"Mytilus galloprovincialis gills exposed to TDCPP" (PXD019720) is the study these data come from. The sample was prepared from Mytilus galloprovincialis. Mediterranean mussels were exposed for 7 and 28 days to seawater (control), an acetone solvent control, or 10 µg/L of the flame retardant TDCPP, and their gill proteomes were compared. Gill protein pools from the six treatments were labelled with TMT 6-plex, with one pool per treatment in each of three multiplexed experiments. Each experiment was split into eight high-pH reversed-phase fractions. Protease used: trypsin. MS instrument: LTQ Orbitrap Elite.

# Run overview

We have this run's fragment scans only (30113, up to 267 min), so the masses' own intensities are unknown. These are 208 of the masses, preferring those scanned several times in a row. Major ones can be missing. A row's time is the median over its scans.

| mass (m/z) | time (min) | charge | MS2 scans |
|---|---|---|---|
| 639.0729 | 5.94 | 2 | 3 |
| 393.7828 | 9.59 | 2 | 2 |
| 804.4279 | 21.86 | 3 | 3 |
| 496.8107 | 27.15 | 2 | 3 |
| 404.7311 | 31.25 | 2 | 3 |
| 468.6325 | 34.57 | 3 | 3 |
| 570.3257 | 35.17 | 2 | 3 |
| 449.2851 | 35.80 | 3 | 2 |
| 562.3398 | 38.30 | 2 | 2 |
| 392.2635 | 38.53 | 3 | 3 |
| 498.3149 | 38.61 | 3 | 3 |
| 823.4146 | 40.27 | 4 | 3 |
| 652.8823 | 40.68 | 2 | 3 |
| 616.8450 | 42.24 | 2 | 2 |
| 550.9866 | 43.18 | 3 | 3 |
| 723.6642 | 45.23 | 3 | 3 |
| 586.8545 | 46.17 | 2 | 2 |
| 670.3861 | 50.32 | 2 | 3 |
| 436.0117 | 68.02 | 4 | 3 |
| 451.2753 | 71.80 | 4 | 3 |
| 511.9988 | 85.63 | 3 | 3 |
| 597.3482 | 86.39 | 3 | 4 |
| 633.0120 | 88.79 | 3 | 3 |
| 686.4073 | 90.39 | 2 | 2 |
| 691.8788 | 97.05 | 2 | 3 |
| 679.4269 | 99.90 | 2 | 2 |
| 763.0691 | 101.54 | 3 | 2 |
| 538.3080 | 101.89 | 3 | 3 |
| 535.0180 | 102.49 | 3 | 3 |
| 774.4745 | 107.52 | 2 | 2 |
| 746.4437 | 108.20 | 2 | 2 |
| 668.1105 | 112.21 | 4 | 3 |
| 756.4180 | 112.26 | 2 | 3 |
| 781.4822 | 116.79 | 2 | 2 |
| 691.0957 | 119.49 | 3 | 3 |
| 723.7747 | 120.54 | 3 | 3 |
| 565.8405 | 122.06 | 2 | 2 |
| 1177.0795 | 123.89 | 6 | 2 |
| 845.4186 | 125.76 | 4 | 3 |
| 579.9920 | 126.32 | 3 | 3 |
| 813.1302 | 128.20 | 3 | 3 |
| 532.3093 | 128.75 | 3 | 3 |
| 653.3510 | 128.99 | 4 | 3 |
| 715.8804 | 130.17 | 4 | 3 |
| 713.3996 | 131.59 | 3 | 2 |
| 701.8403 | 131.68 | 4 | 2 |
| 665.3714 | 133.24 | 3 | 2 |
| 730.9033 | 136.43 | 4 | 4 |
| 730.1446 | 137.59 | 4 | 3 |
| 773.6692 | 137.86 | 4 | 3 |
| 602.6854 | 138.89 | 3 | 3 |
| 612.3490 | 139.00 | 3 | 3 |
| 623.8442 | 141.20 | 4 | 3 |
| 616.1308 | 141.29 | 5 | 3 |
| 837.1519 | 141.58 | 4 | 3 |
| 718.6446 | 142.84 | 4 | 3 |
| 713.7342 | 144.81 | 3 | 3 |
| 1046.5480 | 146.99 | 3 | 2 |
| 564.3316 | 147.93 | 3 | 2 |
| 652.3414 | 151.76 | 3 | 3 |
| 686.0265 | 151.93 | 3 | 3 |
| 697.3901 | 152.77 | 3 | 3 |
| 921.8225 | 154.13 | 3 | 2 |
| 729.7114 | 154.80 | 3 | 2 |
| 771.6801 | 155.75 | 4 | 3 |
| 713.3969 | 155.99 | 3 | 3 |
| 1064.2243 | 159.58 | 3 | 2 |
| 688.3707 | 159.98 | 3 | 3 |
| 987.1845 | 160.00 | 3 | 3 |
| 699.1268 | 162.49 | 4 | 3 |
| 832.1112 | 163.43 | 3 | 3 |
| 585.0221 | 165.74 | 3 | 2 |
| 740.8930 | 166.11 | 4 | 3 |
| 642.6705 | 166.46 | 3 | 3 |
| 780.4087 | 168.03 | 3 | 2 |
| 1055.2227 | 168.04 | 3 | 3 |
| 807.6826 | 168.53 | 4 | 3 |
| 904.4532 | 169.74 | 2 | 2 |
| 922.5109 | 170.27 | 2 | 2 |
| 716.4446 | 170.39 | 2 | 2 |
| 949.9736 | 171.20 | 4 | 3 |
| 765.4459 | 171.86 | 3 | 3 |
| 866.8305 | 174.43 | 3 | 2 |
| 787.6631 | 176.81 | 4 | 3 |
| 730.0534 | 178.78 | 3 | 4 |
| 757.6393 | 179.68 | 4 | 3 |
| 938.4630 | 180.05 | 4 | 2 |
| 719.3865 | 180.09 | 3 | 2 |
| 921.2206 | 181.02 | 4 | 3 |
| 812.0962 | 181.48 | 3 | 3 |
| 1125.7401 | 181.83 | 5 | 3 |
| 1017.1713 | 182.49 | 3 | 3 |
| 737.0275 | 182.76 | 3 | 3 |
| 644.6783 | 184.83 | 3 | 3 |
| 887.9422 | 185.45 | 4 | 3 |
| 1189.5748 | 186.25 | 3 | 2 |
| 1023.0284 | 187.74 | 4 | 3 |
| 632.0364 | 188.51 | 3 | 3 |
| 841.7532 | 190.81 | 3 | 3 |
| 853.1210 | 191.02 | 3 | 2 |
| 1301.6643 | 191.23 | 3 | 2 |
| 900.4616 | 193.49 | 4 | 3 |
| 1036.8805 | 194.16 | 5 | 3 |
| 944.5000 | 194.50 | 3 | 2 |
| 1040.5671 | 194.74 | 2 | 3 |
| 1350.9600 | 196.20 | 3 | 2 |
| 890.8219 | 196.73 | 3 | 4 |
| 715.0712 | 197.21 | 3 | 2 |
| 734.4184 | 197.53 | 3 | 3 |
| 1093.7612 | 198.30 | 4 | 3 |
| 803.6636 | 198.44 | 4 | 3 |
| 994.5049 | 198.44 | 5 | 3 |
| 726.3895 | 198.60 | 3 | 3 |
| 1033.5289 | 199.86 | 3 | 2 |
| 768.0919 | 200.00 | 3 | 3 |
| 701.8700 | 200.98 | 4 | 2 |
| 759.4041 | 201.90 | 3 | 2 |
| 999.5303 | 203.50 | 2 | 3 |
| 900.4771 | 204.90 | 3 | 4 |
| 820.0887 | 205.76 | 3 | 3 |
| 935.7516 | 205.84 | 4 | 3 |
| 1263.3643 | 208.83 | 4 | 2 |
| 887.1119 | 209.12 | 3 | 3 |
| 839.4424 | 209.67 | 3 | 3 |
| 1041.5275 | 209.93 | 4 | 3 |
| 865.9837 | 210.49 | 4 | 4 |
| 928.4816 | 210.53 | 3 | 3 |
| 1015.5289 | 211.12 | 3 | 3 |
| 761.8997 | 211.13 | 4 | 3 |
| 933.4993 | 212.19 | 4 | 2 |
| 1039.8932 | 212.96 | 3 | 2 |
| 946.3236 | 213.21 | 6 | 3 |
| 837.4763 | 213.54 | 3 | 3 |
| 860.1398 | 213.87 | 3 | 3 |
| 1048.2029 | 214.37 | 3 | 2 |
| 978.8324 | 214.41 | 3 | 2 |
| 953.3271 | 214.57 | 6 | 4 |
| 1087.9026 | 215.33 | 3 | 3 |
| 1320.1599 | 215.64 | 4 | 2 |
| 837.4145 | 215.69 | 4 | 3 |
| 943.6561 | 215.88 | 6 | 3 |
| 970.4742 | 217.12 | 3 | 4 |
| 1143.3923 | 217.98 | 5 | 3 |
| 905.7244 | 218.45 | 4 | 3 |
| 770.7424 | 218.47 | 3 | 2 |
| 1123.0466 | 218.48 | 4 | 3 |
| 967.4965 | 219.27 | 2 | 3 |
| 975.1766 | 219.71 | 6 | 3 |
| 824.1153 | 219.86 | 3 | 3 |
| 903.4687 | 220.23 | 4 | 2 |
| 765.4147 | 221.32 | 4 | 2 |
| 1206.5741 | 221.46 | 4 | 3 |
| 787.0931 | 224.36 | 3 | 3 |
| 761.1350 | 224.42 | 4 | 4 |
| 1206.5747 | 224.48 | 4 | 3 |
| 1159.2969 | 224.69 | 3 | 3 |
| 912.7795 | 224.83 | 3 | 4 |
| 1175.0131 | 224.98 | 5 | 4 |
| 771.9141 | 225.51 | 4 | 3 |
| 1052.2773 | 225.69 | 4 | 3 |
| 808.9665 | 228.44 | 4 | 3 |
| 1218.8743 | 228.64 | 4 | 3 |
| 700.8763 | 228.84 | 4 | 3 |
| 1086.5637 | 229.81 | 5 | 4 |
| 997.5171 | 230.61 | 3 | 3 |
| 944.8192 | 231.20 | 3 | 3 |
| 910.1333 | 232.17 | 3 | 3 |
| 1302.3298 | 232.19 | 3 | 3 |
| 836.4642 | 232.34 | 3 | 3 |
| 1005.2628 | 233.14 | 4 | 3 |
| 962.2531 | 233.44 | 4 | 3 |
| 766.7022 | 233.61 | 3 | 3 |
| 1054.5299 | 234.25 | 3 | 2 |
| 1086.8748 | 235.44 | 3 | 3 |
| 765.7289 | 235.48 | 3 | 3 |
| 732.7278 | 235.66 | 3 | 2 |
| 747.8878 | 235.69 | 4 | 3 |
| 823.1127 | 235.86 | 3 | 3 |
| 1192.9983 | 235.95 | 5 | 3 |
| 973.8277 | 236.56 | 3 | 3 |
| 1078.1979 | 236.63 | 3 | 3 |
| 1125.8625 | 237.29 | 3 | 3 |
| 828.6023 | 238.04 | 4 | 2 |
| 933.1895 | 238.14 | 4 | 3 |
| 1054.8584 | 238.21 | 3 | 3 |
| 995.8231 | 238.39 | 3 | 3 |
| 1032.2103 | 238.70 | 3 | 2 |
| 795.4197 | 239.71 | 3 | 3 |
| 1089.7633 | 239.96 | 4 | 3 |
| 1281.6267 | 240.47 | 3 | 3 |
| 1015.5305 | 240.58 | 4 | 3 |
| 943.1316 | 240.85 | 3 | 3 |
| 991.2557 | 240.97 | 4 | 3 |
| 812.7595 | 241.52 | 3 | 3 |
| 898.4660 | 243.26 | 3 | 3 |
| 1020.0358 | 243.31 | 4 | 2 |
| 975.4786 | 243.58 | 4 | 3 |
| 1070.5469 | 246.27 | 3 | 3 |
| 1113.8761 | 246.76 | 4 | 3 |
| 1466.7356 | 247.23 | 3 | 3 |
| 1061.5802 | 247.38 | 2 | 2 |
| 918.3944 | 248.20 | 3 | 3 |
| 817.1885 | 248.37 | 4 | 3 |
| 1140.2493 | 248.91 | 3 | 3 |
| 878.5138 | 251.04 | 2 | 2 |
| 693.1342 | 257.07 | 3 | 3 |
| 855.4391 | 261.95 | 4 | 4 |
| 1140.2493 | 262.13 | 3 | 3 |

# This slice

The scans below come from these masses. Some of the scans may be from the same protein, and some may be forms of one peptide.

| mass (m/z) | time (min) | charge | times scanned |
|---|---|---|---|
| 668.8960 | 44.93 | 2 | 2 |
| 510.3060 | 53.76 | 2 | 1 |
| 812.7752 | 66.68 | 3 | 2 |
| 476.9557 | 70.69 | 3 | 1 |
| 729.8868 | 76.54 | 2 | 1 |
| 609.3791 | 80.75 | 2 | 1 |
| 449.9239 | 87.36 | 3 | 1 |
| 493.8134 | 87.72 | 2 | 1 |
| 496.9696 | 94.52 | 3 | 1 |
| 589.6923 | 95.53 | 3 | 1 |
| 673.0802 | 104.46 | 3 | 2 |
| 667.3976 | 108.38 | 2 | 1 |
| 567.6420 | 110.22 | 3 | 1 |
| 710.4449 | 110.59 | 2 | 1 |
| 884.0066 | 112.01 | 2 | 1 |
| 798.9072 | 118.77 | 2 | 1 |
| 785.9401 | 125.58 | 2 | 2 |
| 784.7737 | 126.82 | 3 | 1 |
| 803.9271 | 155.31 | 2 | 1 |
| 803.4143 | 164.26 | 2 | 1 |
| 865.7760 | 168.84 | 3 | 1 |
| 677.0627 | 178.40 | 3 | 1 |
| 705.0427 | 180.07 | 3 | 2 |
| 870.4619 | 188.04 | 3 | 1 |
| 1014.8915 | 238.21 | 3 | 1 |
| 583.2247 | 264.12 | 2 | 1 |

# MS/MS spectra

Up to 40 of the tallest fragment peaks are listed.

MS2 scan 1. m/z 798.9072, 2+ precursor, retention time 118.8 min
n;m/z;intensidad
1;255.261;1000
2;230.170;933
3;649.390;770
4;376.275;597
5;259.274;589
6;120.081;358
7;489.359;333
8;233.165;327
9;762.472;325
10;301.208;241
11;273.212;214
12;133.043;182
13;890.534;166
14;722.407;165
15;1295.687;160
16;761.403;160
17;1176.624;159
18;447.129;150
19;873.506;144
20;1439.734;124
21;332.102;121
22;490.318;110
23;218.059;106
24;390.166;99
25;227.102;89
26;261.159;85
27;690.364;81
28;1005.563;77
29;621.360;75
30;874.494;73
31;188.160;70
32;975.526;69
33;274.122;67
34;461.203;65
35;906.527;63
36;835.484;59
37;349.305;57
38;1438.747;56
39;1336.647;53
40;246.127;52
What it could be:
1) FLC[Carbamidomethyl]GNDQLC[Carbamidomethyl]IK[TMT6plex] (99%)
Ion assignments: {"whole tag": 230.17, "y3": 649.39, "y1": 376.28, "imm. F": 120.08, "y2": 489.36, "a2": 233.17, "y4": 762.47, "imm. C(cam)": 133.04, "y5": 890.53, "y8": 1176.62, "int C[Carbamidomethyl]GND": 447.13, "y5-NH3": 873.51, "int C[Carbamidomethyl]GN": 332.10, "b2": 261.16, "y6": 1005.56, "y9": 1336.65}

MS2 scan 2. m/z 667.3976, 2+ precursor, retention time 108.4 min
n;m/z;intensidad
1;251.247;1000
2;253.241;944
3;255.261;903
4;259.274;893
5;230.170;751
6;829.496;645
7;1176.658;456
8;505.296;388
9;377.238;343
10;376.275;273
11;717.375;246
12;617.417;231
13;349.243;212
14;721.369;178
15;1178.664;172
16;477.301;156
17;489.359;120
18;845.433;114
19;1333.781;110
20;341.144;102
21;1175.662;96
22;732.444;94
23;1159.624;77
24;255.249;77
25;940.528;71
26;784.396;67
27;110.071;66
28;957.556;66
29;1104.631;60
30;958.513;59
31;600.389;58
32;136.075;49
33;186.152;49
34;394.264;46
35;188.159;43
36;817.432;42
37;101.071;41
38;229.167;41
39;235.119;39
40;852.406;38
What it could be:
1) [TMT6plex]-FQPDQLK[TMT6plex] (99%)
Ion assignments: {"whole tag": 230.17, "y5": 829.50, "b2": 505.30, "b1": 377.24, "y1": 376.28, "b4": 717.38, "y3": 617.42, "a1": 349.24, "a2": 477.30, "y2": 489.36, "b5": 845.43, "prec": 1333.78, "int QPD": 341.14, "y4": 732.44, "y6": 957.56, "b6": 958.51, "y3-NH3": 600.39, "imm. Q": 101.07}

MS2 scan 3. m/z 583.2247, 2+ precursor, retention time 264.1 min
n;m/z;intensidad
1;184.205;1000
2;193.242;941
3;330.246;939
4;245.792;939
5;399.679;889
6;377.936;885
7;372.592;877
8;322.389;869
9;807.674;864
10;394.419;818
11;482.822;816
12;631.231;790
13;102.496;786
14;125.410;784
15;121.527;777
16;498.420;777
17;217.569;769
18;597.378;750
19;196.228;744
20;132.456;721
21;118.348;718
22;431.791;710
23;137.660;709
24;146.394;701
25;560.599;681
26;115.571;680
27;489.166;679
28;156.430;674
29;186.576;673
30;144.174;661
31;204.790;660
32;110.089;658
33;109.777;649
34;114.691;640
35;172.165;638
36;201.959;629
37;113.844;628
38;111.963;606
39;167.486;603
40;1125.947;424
What it could be: no peptide assigned

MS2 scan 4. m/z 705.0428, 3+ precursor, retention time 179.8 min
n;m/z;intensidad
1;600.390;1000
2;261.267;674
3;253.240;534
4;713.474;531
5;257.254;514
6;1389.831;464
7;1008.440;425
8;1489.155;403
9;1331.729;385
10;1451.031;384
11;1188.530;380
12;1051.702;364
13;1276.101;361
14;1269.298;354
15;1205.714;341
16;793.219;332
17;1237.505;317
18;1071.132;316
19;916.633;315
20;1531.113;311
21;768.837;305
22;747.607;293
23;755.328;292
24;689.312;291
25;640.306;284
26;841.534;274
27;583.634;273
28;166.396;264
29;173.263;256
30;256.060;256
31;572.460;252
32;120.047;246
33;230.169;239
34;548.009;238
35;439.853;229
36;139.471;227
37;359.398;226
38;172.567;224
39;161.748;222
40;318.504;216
What it could be:
1) [TMT6plex]-VLASIQEIQFDTYSGGR (90%)
Ion assignments: {"b4": 600.39, "b5": 713.47, "y7": 755.33, "y6": 640.31, "b6": 841.53, "whole tag": 230.17}

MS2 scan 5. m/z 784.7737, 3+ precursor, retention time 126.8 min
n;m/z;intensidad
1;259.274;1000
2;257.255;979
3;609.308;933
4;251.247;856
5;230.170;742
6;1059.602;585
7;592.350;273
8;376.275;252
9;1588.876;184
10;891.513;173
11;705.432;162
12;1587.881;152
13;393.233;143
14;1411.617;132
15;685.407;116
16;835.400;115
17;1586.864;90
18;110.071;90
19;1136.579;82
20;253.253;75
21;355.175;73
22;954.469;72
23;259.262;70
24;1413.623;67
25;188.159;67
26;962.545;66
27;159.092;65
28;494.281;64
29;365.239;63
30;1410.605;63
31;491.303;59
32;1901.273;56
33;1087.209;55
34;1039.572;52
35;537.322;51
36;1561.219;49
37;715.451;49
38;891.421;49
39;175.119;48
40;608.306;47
What it could be:
1) [TMT6plex]-YTDPETK[TMT6plex]PAWITDK[TMT6plex] (99%)
Ion assignments: {"b3": 609.31, "whole tag": 230.17, "y7": 1059.60, "y3": 592.35, "y1": 376.28, "y5": 891.51, "y4": 705.43, "b1": 393.23, "int PETK[TMT6plex]": 685.41, "b5": 835.40, "int PAW": 355.18, "y6": 962.55, "imm. W": 159.09, "b2": 494.28, "a1": 365.24, "y2": 491.30}

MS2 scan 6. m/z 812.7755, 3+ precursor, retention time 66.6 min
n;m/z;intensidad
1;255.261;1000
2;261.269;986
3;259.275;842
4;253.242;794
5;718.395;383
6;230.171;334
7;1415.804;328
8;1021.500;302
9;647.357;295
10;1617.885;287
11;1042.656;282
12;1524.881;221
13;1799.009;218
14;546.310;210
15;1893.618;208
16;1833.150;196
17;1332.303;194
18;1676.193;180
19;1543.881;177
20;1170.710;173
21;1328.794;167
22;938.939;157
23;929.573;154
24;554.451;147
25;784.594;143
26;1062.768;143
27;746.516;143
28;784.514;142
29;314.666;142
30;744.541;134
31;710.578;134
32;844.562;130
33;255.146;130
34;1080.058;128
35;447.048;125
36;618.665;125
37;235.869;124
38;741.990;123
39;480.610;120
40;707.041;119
What it could be:
1) [TMT6plex]-GTSATATSDSSAQLTK[TMT6plex]QAPR (90%)
Ion assignments: {"b6": 718.40, "whole tag": 230.17, "y11": 1415.80, "b9": 1021.50, "b5": 647.36, "y13": 1617.89, "y7": 1042.66, "b4": 546.31, "y8": 1170.71, "y10": 1328.79, "y6": 929.57, "y2-NH3": 255.15}

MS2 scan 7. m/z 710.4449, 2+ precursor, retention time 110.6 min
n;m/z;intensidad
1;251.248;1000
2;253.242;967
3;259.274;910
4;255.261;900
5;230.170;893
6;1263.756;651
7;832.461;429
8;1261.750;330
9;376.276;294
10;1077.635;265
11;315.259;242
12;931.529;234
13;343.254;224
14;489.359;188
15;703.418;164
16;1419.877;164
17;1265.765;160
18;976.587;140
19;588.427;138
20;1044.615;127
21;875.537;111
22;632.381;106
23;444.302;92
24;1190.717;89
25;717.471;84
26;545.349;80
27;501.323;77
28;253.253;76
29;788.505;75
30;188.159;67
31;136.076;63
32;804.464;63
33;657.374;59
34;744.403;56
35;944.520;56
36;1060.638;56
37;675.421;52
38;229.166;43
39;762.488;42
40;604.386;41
What it could be:
1) [TMT6plex]-ITTSAEVLK[TMT6plex] (99%)
Ion assignments: {"whole tag": 230.17, "b6": 832.46, "y1": 376.28, "y8": 1077.64, "a1": 315.26, "b7": 931.53, "b1": 343.25, "y2": 489.36, "b5": 703.42, "prec": 1419.88, "y7": 976.59, "y3": 588.43, "b8": 1044.62, "y6": 875.54, "b4": 632.38, "b2": 444.30, "y4": 717.47, "b3": 545.35, "y5": 788.51, "a6": 804.46, "a5": 675.42, "a4": 604.39}

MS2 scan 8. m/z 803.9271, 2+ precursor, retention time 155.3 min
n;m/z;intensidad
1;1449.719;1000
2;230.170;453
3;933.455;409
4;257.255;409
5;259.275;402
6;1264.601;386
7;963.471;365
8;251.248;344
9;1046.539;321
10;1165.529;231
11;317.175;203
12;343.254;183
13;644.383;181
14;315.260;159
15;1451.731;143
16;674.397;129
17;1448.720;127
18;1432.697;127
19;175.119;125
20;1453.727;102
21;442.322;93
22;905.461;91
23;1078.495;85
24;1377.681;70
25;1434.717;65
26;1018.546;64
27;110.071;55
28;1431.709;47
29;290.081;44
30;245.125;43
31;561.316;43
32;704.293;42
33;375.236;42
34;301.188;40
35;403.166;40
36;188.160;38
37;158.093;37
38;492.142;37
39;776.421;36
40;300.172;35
What it could be:
1) [TMT6plex]-IVSDC[Carbamidomethyl]ELWLSR (99%)
Ion assignments: {"whole tag": 230.17, "b6": 933.46, "y10": 1264.60, "y7": 963.47, "b7": 1046.54, "y9": 1165.53, "b1": 343.25, "b4": 644.38, "a1": 315.26, "y5": 674.40, "y1": 175.12, "b2": 442.32, "a6": 905.46, "y8": 1078.50, "a7": 1018.55, "int C[Carbamidomethyl]E": 290.08, "y2-NH3": 245.13, "y4": 561.32, "y3": 375.24, "int C[Carbamidomethyl]EL": 403.17, "y1-NH3": 158.09, "int SDC[Carbamidomethyl]E": 492.14, "int LW": 300.17}

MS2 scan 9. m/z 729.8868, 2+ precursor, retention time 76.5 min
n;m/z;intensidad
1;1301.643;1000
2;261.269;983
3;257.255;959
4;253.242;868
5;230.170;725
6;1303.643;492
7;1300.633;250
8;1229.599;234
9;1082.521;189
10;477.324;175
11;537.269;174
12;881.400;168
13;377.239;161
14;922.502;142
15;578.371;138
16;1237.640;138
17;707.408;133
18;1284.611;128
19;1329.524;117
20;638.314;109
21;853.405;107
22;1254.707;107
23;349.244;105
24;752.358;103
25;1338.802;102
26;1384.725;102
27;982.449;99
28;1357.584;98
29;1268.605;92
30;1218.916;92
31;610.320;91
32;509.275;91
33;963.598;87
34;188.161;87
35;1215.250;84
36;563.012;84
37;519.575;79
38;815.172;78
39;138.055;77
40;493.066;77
What it could be:
1) [TMT6plex]-FC[Carbamidomethyl]TNETTK[TMT6plex] (99%)
Ion assignments: {"whole tag": 230.17, "y7": 1082.52, "y2": 477.32, "b2": 537.27, "b5": 881.40, "b1": 377.24, "y6": 922.50, "y3": 578.37, "y4": 707.41, "b3": 638.31, "a5": 853.41, "a1": 349.24, "b4": 752.36, "b6": 982.45, "a3": 610.32, "a2": 509.28}

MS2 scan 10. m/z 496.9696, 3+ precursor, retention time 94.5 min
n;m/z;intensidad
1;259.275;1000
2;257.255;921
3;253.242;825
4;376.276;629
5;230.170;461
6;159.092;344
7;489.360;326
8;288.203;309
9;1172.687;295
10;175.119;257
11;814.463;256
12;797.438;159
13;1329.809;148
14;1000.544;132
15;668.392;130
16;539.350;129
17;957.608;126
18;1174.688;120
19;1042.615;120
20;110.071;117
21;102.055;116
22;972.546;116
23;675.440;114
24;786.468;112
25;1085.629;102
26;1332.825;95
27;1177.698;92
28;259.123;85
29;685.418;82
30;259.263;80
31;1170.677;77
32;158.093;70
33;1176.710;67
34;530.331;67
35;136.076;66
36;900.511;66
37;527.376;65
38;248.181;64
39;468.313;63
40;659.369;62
What it could be:
1) [TMT6plex]-RVAEEWIK[TMT6plex] (98%)
Ion assignments: {"y1": 376.28, "whole tag": 230.17, "imm. W": 159.09, "y2": 489.36, "b5": 814.46, "b5-NH3": 797.44, "b6": 1000.54, "b4-NH3": 668.39, "b3-NH3": 539.35, "imm. E": 102.06, "a6": 972.55, "y3": 675.44, "y4-H2O": 786.47, "y7-H2O": 1085.63, "b4": 685.42, "b2-NH3": 468.31}

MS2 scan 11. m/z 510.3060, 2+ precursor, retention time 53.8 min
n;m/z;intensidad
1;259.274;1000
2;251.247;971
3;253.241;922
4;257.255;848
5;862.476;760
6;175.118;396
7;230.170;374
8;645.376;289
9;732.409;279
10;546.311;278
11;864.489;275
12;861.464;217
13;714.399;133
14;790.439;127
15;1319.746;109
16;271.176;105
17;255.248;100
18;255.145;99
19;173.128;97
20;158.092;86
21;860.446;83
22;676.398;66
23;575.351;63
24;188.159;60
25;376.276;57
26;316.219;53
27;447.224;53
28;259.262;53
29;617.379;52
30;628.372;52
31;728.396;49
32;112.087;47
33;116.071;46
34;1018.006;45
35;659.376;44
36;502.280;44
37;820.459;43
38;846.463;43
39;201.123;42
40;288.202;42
What it could be:
1) [TMT6plex]-NTTVSLR (99%)
Ion assignments: {"y1": 175.12, "whole tag": 230.17, "b4": 645.38, "b5": 732.41, "b3": 546.31, "b5-H2O": 714.40, "y2-NH3": 271.18, "y1-NH3": 158.09, "y6": 676.40, "y5": 575.35, "a1": 316.22, "a4": 617.38, "imm. R-NH3": 112.09, "y6-NH3": 659.38, "y2": 288.20}

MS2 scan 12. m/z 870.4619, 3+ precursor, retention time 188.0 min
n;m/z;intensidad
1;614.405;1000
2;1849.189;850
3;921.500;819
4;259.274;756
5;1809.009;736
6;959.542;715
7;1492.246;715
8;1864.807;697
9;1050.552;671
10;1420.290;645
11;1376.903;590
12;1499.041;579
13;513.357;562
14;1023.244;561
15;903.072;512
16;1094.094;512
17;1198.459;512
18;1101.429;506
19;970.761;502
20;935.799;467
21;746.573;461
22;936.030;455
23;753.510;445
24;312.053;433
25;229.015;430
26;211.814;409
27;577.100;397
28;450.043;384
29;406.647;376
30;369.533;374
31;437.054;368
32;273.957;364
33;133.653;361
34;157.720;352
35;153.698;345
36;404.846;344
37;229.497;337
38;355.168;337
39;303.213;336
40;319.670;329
What it could be: no peptide assigned

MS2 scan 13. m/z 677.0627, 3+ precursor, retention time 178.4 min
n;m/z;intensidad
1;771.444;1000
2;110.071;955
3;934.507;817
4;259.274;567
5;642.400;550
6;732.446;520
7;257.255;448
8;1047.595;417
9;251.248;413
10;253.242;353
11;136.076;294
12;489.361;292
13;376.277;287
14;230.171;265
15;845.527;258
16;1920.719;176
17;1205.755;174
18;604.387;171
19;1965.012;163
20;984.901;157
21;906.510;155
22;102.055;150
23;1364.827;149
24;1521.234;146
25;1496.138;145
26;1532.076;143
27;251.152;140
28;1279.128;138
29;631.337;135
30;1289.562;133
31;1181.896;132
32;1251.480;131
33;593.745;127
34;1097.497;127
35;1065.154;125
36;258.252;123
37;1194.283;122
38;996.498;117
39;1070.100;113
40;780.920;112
What it could be:
1) [TMT6plex]-AILDEYLHLQDIK[TMT6plex] (99%)
Ion assignments: {"b5": 771.44, "imm. H": 110.07, "b6": 934.51, "b4": 642.40, "y4": 732.45, "b7": 1047.60, "imm. Y": 136.08, "y2": 489.36, "y1": 376.28, "whole tag": 230.17, "y5": 845.53, "y3": 604.39, "a6": 906.51, "imm. E": 102.06, "int LH": 251.15}

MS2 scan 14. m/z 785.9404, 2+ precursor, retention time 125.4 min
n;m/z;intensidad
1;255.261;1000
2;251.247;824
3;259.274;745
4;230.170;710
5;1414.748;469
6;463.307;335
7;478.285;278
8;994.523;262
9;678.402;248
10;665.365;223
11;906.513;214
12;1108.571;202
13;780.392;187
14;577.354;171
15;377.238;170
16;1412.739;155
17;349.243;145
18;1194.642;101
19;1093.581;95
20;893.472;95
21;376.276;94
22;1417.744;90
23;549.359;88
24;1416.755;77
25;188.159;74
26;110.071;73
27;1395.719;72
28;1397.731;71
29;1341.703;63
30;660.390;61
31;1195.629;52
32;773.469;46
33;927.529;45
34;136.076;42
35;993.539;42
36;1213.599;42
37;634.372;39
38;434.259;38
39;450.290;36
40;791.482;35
What it could be:
1) [TMT6plex]-FTVTIDSDSK[TMT6plex] (99%)
Ion assignments: {"whole tag": 230.17, "y2": 463.31, "b2": 478.29, "y7": 994.52, "b4": 678.40, "y4": 665.37, "b6": 906.51, "b8": 1108.57, "y5": 780.39, "b3": 577.35, "b1": 377.24, "a1": 349.24, "y9": 1194.64, "y6": 893.47, "y1": 376.28, "a3": 549.36, "b4-H2O": 660.39, "b5-H2O": 773.47, "b7": 993.54, "a2": 450.29, "b5": 791.48}

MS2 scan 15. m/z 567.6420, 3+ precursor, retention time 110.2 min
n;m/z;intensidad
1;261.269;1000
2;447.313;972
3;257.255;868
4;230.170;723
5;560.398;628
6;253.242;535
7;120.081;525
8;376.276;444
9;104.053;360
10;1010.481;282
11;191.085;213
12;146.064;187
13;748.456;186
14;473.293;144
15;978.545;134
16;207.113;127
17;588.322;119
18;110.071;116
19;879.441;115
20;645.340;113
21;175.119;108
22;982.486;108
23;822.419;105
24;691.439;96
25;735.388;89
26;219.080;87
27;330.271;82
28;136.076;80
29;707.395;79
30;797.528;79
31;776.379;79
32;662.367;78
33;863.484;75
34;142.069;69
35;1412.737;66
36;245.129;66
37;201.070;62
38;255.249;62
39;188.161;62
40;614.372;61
What it could be:
1) MSFDK[TMT6plex]DGMIAK[TMT6plex] (99%)
Ion assignments: {"y2": 447.31, "whole tag": 230.17, "y3": 560.40, "imm. F": 120.08, "y1": 376.28, "imm. M": 104.05, "b7": 1010.48, "a2": 191.09, "y5": 748.46, "int DK[TMT6plex]": 473.29, "int DK[TMT6plex]D": 588.32, "int DK[TMT6plex]DG": 645.34, "a7": 982.49, "y4": 691.44, "int FDK[TMT6plex]D": 735.39, "b2": 219.08, "int SFDK[TMT6plex]": 707.40, "y6": 863.48, "b2-H2O": 201.07}

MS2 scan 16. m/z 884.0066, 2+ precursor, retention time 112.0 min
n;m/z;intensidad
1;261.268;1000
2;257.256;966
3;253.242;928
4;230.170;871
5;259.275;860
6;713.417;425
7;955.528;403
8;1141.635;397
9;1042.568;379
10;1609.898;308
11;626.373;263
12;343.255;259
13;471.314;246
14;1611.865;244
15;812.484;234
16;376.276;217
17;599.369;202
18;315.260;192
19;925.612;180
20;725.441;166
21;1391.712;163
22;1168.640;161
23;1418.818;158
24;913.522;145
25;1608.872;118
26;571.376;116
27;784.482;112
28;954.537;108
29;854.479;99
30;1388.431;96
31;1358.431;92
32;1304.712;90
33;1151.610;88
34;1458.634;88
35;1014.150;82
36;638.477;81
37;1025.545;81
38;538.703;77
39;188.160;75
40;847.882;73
What it could be:
1) [TMT6plex]-LQQNVTEVYSK[TMT6plex] (99%)
Ion assignments: {"whole tag": 230.17, "b4": 713.42, "y6": 955.53, "b8": 1141.64, "b7": 1042.57, "y3": 626.37, "b1": 343.26, "b2": 471.31, "b5": 812.48, "y1": 376.28, "b3": 599.37, "a1": 315.26, "y4": 725.44, "b10": 1391.71, "y8": 1168.64, "b6": 913.52, "a3": 571.38, "a5": 784.48, "y5": 854.48, "b9": 1304.71, "y8-NH3": 1151.61, "b7-NH3": 1025.55}

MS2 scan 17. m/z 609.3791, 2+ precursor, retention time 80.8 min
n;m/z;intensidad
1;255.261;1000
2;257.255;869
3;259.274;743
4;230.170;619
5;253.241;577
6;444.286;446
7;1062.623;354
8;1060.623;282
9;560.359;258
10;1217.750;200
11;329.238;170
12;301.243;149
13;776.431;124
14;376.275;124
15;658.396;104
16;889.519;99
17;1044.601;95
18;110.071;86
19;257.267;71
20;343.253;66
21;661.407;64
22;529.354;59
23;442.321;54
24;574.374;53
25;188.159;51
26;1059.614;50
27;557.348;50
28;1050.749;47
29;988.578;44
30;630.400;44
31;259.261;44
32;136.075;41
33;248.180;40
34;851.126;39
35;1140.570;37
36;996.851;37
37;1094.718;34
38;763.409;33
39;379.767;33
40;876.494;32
What it could be:
1) [TMT6plex]-VISEPSK[TMT6plex] (95%)
Ion assignments: {"whole tag": 230.17, "y3": 560.36, "prec": 1217.75, "b1": 329.24, "a1": 301.24, "y5": 776.43, "y1": 376.28, "b4": 658.40, "y6": 889.52, "b3": 529.35, "b2": 442.32, "a4": 630.40}

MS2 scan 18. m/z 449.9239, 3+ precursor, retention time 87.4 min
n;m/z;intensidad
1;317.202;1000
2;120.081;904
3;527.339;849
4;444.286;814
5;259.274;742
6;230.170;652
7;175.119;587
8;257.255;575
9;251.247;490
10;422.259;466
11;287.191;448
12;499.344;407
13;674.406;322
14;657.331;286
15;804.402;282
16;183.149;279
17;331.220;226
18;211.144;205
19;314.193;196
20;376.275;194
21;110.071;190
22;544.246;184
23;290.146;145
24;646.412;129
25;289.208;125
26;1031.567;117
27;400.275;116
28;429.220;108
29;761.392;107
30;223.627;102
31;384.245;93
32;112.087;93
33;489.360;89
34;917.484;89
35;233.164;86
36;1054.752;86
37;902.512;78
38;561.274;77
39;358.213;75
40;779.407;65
What it could be:
1) [TMT6plex]-SPLFIDDRR (99%)
Ion assignments: {"b1": 317.20, "imm. F": 120.08, "b3": 527.34, "whole tag": 230.17, "y1": 175.12, "a3": 499.34, "b4": 674.41, "y5-NH3": 657.33, "y6-NH3": 804.40, "int PL-CO": 183.15, "y2": 331.22, "int PL": 211.14, "y2-NH3": 314.19, "y4-NH3": 544.25, "a4": 646.41, "a1": 289.21, "y8": 1031.57, "y3-NH3": 429.22, "y3 2+": 223.63, "imm. R-NH3": 112.09, "y7-NH3": 917.48, "b6": 902.51, "y4": 561.27, "int PLF": 358.21}

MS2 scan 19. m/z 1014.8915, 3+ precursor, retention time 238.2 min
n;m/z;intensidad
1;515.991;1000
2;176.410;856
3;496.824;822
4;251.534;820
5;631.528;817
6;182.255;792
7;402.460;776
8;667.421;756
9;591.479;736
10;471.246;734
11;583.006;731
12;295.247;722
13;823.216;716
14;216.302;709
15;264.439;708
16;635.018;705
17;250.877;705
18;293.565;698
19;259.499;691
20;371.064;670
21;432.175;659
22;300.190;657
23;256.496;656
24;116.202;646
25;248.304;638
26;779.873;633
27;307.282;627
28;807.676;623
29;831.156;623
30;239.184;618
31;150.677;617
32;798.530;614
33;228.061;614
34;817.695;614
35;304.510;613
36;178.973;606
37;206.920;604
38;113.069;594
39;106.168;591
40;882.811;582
What it could be: no confident match

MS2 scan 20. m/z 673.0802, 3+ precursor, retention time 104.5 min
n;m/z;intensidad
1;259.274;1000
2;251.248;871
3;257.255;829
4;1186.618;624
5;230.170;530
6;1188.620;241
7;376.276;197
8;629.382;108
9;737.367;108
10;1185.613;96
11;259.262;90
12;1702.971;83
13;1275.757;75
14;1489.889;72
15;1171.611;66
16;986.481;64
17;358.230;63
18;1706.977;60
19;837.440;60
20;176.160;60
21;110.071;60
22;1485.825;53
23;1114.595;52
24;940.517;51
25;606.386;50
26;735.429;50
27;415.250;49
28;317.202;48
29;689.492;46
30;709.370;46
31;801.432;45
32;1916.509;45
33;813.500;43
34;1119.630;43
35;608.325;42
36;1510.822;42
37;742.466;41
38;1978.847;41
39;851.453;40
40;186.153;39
What it could be:
1) [TMT6plex]-QGITIANEDLK[TMT6plex]K[TMT6plex] (90%)
Ion assignments: {"whole tag": 230.17, "y1": 376.28, "b4": 629.38, "y7": 1275.76, "y9": 1489.89, "b9": 1171.61, "b1": 358.23, "b2": 415.25, "b6": 813.50, "b5": 742.47}
Probably co-isolated: [TMT6plex]-SSGFEVMK[TMT6plex] (2+, m/z 671.88): y3 606.39, b4 608.33, y4 735.43, b5 737.37

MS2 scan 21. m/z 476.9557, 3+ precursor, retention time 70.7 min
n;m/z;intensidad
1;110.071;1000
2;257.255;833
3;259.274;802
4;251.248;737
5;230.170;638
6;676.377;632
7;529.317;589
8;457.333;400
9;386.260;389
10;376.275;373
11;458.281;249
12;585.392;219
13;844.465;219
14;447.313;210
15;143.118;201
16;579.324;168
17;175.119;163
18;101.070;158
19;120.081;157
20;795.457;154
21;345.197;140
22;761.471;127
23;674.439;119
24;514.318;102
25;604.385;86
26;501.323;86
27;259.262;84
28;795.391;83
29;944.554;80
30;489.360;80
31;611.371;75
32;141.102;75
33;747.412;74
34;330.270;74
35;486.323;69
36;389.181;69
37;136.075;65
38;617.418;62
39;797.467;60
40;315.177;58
What it could be:
1) [TMT6plex]-DLAHSGGLAK[TMT6plex] isolated at M+2 (99%)
Ion assignments: {"imm. H": 110.07, "whole tag": 230.17, "b3": 529.32, "y1": 376.28, "b2": 458.28, "y2": 447.31, "b1": 345.20, "y6": 761.47, "y5": 674.44, "a3": 501.32, "y4": 617.42}

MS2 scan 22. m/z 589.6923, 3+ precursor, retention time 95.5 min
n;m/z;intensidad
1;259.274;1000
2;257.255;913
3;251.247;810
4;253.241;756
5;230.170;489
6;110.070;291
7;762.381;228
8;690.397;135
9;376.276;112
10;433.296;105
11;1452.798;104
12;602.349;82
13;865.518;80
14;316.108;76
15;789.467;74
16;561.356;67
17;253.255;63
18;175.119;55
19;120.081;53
What it could be:
1) [TMT6plex]-YK[TMT6plex]DLVEQGK[TMT6plex] (90%)
Ion assignments: {"whole tag": 230.17, "y4": 690.40, "y1": 376.28, "y2": 433.30, "b3": 865.52, "y5": 789.47, "y3": 561.36}

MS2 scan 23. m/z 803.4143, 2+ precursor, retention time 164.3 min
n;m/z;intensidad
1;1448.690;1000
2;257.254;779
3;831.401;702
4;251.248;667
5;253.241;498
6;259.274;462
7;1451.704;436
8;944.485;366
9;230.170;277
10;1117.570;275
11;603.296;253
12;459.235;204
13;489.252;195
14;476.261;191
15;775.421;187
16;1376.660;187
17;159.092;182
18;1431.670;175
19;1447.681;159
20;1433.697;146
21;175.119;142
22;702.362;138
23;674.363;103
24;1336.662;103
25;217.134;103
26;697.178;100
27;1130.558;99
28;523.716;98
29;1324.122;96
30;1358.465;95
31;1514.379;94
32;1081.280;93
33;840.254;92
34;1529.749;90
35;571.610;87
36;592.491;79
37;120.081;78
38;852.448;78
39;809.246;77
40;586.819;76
What it could be:
1) [TMT6plex]-SGDNVELWPFGR (99%)
Ion assignments: {"b6": 831.40, "b7": 944.49, "whole tag": 230.17, "y9": 1117.57, "b4": 603.30, "y4-NH3": 459.24, "b3": 489.25, "y4": 476.26, "y6": 775.42, "imm. W": 159.09, "y1": 175.12, "b5": 702.36, "a5": 674.36, "b8": 1130.56, "imm. F": 120.08}

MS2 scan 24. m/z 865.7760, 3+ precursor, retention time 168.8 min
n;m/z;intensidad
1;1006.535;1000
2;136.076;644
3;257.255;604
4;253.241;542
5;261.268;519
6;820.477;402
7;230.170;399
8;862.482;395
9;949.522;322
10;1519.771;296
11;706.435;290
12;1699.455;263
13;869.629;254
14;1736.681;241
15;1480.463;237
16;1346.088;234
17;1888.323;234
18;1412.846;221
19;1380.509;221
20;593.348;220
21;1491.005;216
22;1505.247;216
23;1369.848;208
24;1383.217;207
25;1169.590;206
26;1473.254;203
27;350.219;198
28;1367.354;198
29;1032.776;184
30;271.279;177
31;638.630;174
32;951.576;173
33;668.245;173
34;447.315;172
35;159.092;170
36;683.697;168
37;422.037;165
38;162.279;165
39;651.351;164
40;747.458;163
What it could be:
1) [TMT6plex]-IYSINEGYSQYWDQATAK[TMT6plex] (99%)
Ion assignments: {"b7": 1006.54, "imm. Y": 136.08, "b5": 820.48, "whole tag": 230.17, "y6": 862.48, "b6": 949.52, "b4": 706.44, "b3": 593.35, "b8": 1169.59, "y2": 447.32, "imm. W": 159.09, "y5": 747.46}

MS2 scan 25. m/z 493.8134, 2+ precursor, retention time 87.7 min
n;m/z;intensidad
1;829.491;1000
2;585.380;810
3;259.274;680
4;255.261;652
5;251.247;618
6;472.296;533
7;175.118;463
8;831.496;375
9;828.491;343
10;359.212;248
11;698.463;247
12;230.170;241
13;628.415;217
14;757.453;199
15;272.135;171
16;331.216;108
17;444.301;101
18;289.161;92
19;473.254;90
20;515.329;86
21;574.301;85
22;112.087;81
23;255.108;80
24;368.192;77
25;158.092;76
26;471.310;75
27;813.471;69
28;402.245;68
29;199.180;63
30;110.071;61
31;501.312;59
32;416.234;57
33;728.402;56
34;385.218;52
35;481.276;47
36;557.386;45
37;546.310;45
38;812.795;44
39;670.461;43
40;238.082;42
What it could be:
1) [TMT6plex]-ELLLGGR (70%)
Ion assignments: {"b3": 585.38, "b2": 472.30, "y1": 175.12, "b1": 359.21, "b4": 698.46, "whole tag": 230.17, "y6": 628.42, "y3-NH3": 272.14, "a1": 331.22, "a2": 444.30, "y3": 289.16, "y5": 515.33, "imm. R-NH3": 112.09, "y1-NH3": 158.09, "y4": 402.25, "y4-NH3": 385.22, "a3": 557.39}

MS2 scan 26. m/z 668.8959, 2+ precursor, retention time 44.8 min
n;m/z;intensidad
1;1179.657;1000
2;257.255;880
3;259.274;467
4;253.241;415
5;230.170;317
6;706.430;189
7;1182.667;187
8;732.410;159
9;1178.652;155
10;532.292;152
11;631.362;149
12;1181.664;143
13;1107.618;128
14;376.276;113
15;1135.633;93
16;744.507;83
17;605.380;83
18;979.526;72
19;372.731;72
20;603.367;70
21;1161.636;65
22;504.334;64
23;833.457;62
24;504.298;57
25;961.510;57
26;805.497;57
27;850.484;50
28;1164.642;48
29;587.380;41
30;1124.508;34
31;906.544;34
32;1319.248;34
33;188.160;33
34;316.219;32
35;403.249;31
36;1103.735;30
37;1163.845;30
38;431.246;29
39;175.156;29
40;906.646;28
What it could be:
1) [TMT6plex]-GGSTVTTQK[TMT6plex] (99%)
Ion assignments: {"whole tag": 230.17, "y4": 706.43, "b6": 732.41, "b4": 532.29, "b5": 631.36, "y1": 376.28, "y3": 605.38, "a5": 603.37, "y2": 504.33, "b7": 833.46, "a4": 504.30, "b8": 961.51, "y5": 805.50, "y6": 906.54, "a2": 316.22, "y5 2+": 403.25, "b3": 431.25}

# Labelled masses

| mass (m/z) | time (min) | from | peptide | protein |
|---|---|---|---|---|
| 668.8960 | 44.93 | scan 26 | [TMT6plex]-GGSTVTTQK[TMT6plex] | Ubiquinol-cytochrome c reductase core subunit 2 (A0A8B6BL03) |
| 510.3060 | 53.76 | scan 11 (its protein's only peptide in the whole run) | [TMT6plex]-NTTVSLR | Ribosomal protein L15 (A0A8B6GIJ9) (rests on one peptide) |
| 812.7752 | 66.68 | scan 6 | [TMT6plex]-GTSATATSDSSAQLTK[TMT6plex]QAPR | Ubiquinol-cytochrome c reductase core subunit 2 (A0A8B6BL03) |
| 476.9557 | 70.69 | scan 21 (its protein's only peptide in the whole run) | [TMT6plex]-DLAHSGGLAK[TMT6plex] isolated at M+2 | Poly [ADP-ribose] polymerase (A0A8B6C640) (rests on one peptide) |
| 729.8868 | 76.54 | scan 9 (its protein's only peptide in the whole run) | [TMT6plex]-FC[Carbamidomethyl]TNETTK[TMT6plex] | Phospholysine phosphohistidine inorganic pyrophosphate phosphatase (A0A8B6H5G3) (rests on one peptide) |
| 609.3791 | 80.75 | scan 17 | [TMT6plex]-VISEPSK[TMT6plex] | a variant or close relative of eIF4G (A0A140D2S1) |
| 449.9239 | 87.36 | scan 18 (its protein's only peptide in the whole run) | [TMT6plex]-SPLFIDDRR | Acid ceramidase (A0A8B6D4D9) (rests on one peptide) |
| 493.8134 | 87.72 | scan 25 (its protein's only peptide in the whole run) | [TMT6plex]-ELLLGGR (uncertain) | MYND-type domain-containing protein (A0A8B6EJE9), if the peptide is right (rests on one peptide) |
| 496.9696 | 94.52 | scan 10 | [TMT6plex]-RVAEEWIK[TMT6plex] | MICOS complex subunit MIC60 (A0A8B6F587) |
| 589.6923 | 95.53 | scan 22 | [TMT6plex]-YK[TMT6plex]DLVEQGK[TMT6plex] | MICOS complex subunit MIC60 (A0A8B6F587) |
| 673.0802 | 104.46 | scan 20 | [TMT6plex]-QGITIANEDLK[TMT6plex]K[TMT6plex] | Pyridoxal-dependent decarboxylase domain-containing protein 1 (A0A8B6GC89) |
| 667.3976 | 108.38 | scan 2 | [TMT6plex]-FQPDQLK[TMT6plex] | Ubiquinol-cytochrome c reductase core subunit 2 (A0A8B6BL03) |
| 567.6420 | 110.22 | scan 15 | MSFDK[TMT6plex]DGMIAK[TMT6plex] | Transaldolase (A0A8B6FQW6) |
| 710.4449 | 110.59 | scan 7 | [TMT6plex]-ITTSAEVLK[TMT6plex] | Ubiquinol-cytochrome c reductase core subunit 2 (A0A8B6BL03) |
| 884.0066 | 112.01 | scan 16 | [TMT6plex]-LQQNVTEVYSK[TMT6plex] | Aubergine (A0A8B6G8F3) |
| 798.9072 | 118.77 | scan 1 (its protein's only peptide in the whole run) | FLC[Carbamidomethyl]GNDQLC[Carbamidomethyl]IK[TMT6plex] | Uncharacterized protein (A0A8B6GH04) (rests on one peptide) |
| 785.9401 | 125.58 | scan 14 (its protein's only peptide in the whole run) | [TMT6plex]-FTVTIDSDSK[TMT6plex] | Uncharacterized protein (A0A8B6BGR1) (rests on one peptide) |
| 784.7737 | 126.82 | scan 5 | [TMT6plex]-YTDPETK[TMT6plex]PAWITDK[TMT6plex] | Aubergine (A0A8B6G8F3) |
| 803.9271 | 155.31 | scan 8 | [TMT6plex]-IVSDC[Carbamidomethyl]ELWLSR | Pyridoxal-dependent decarboxylase domain-containing protein 1 (A0A8B6GC89) |
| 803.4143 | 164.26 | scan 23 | [TMT6plex]-SGDNVELWPFGR | Metalloendopeptidase (A0A8B6DBF4) |
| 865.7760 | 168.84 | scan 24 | [TMT6plex]-IYSINEGYSQYWDQATAK[TMT6plex] | fructose-bisphosphatase (A0A8B6FY69) |
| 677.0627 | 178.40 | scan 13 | [TMT6plex]-AILDEYLHLQDIK[TMT6plex] | eIF4G (A0A140D2S1) |
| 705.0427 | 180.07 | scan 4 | [TMT6plex]-VLASIQEIQFDTYSGGR | Metalloendopeptidase (A0A8B6DBF4) |
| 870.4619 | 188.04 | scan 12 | not assigned | - |
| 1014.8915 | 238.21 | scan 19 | not assigned | - |
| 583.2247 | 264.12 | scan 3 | not assigned | - |

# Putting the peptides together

- Scans 2, 6, 7 and 26: 4 peptides of Ubiquinol-cytochrome c reductase core subunit 2 (MGAL_10B022994, A0A8B6BL03). These scans cover residues 19-38, 203-209, 247-255 and 413-421 of its 462 residues.
- Scans 4 and 23: 2 peptides of Metalloendopeptidase (MGAL_10B044737, A0A8B6DBF4). These scans cover residues 25-36 and 53-69 of its 388 residues.
- Scans 5 and 16: 2 peptides of Aubergine (MGAL_10B073040, A0A8B6G8F3). These scans cover residues 100-113 and 183-193 of its 931 residues.
- Scans 8 and 20: 2 peptides of Pyridoxal-dependent decarboxylase domain-containing protein 1 (MGAL_10B068732, A0A8B6GC89). These scans cover residues 198-208 and 723-734 of its 883 residues.
- Scans 10 and 22: 2 peptides of MICOS complex subunit MIC60 (MGAL_10B032260, A0A8B6F587). These scans cover residues 330-338 and 680-687 of its 715 residues.
- Scans 13 and 17: 2 peptides of eIF4G (A0A140D2S1) or of its close relatives.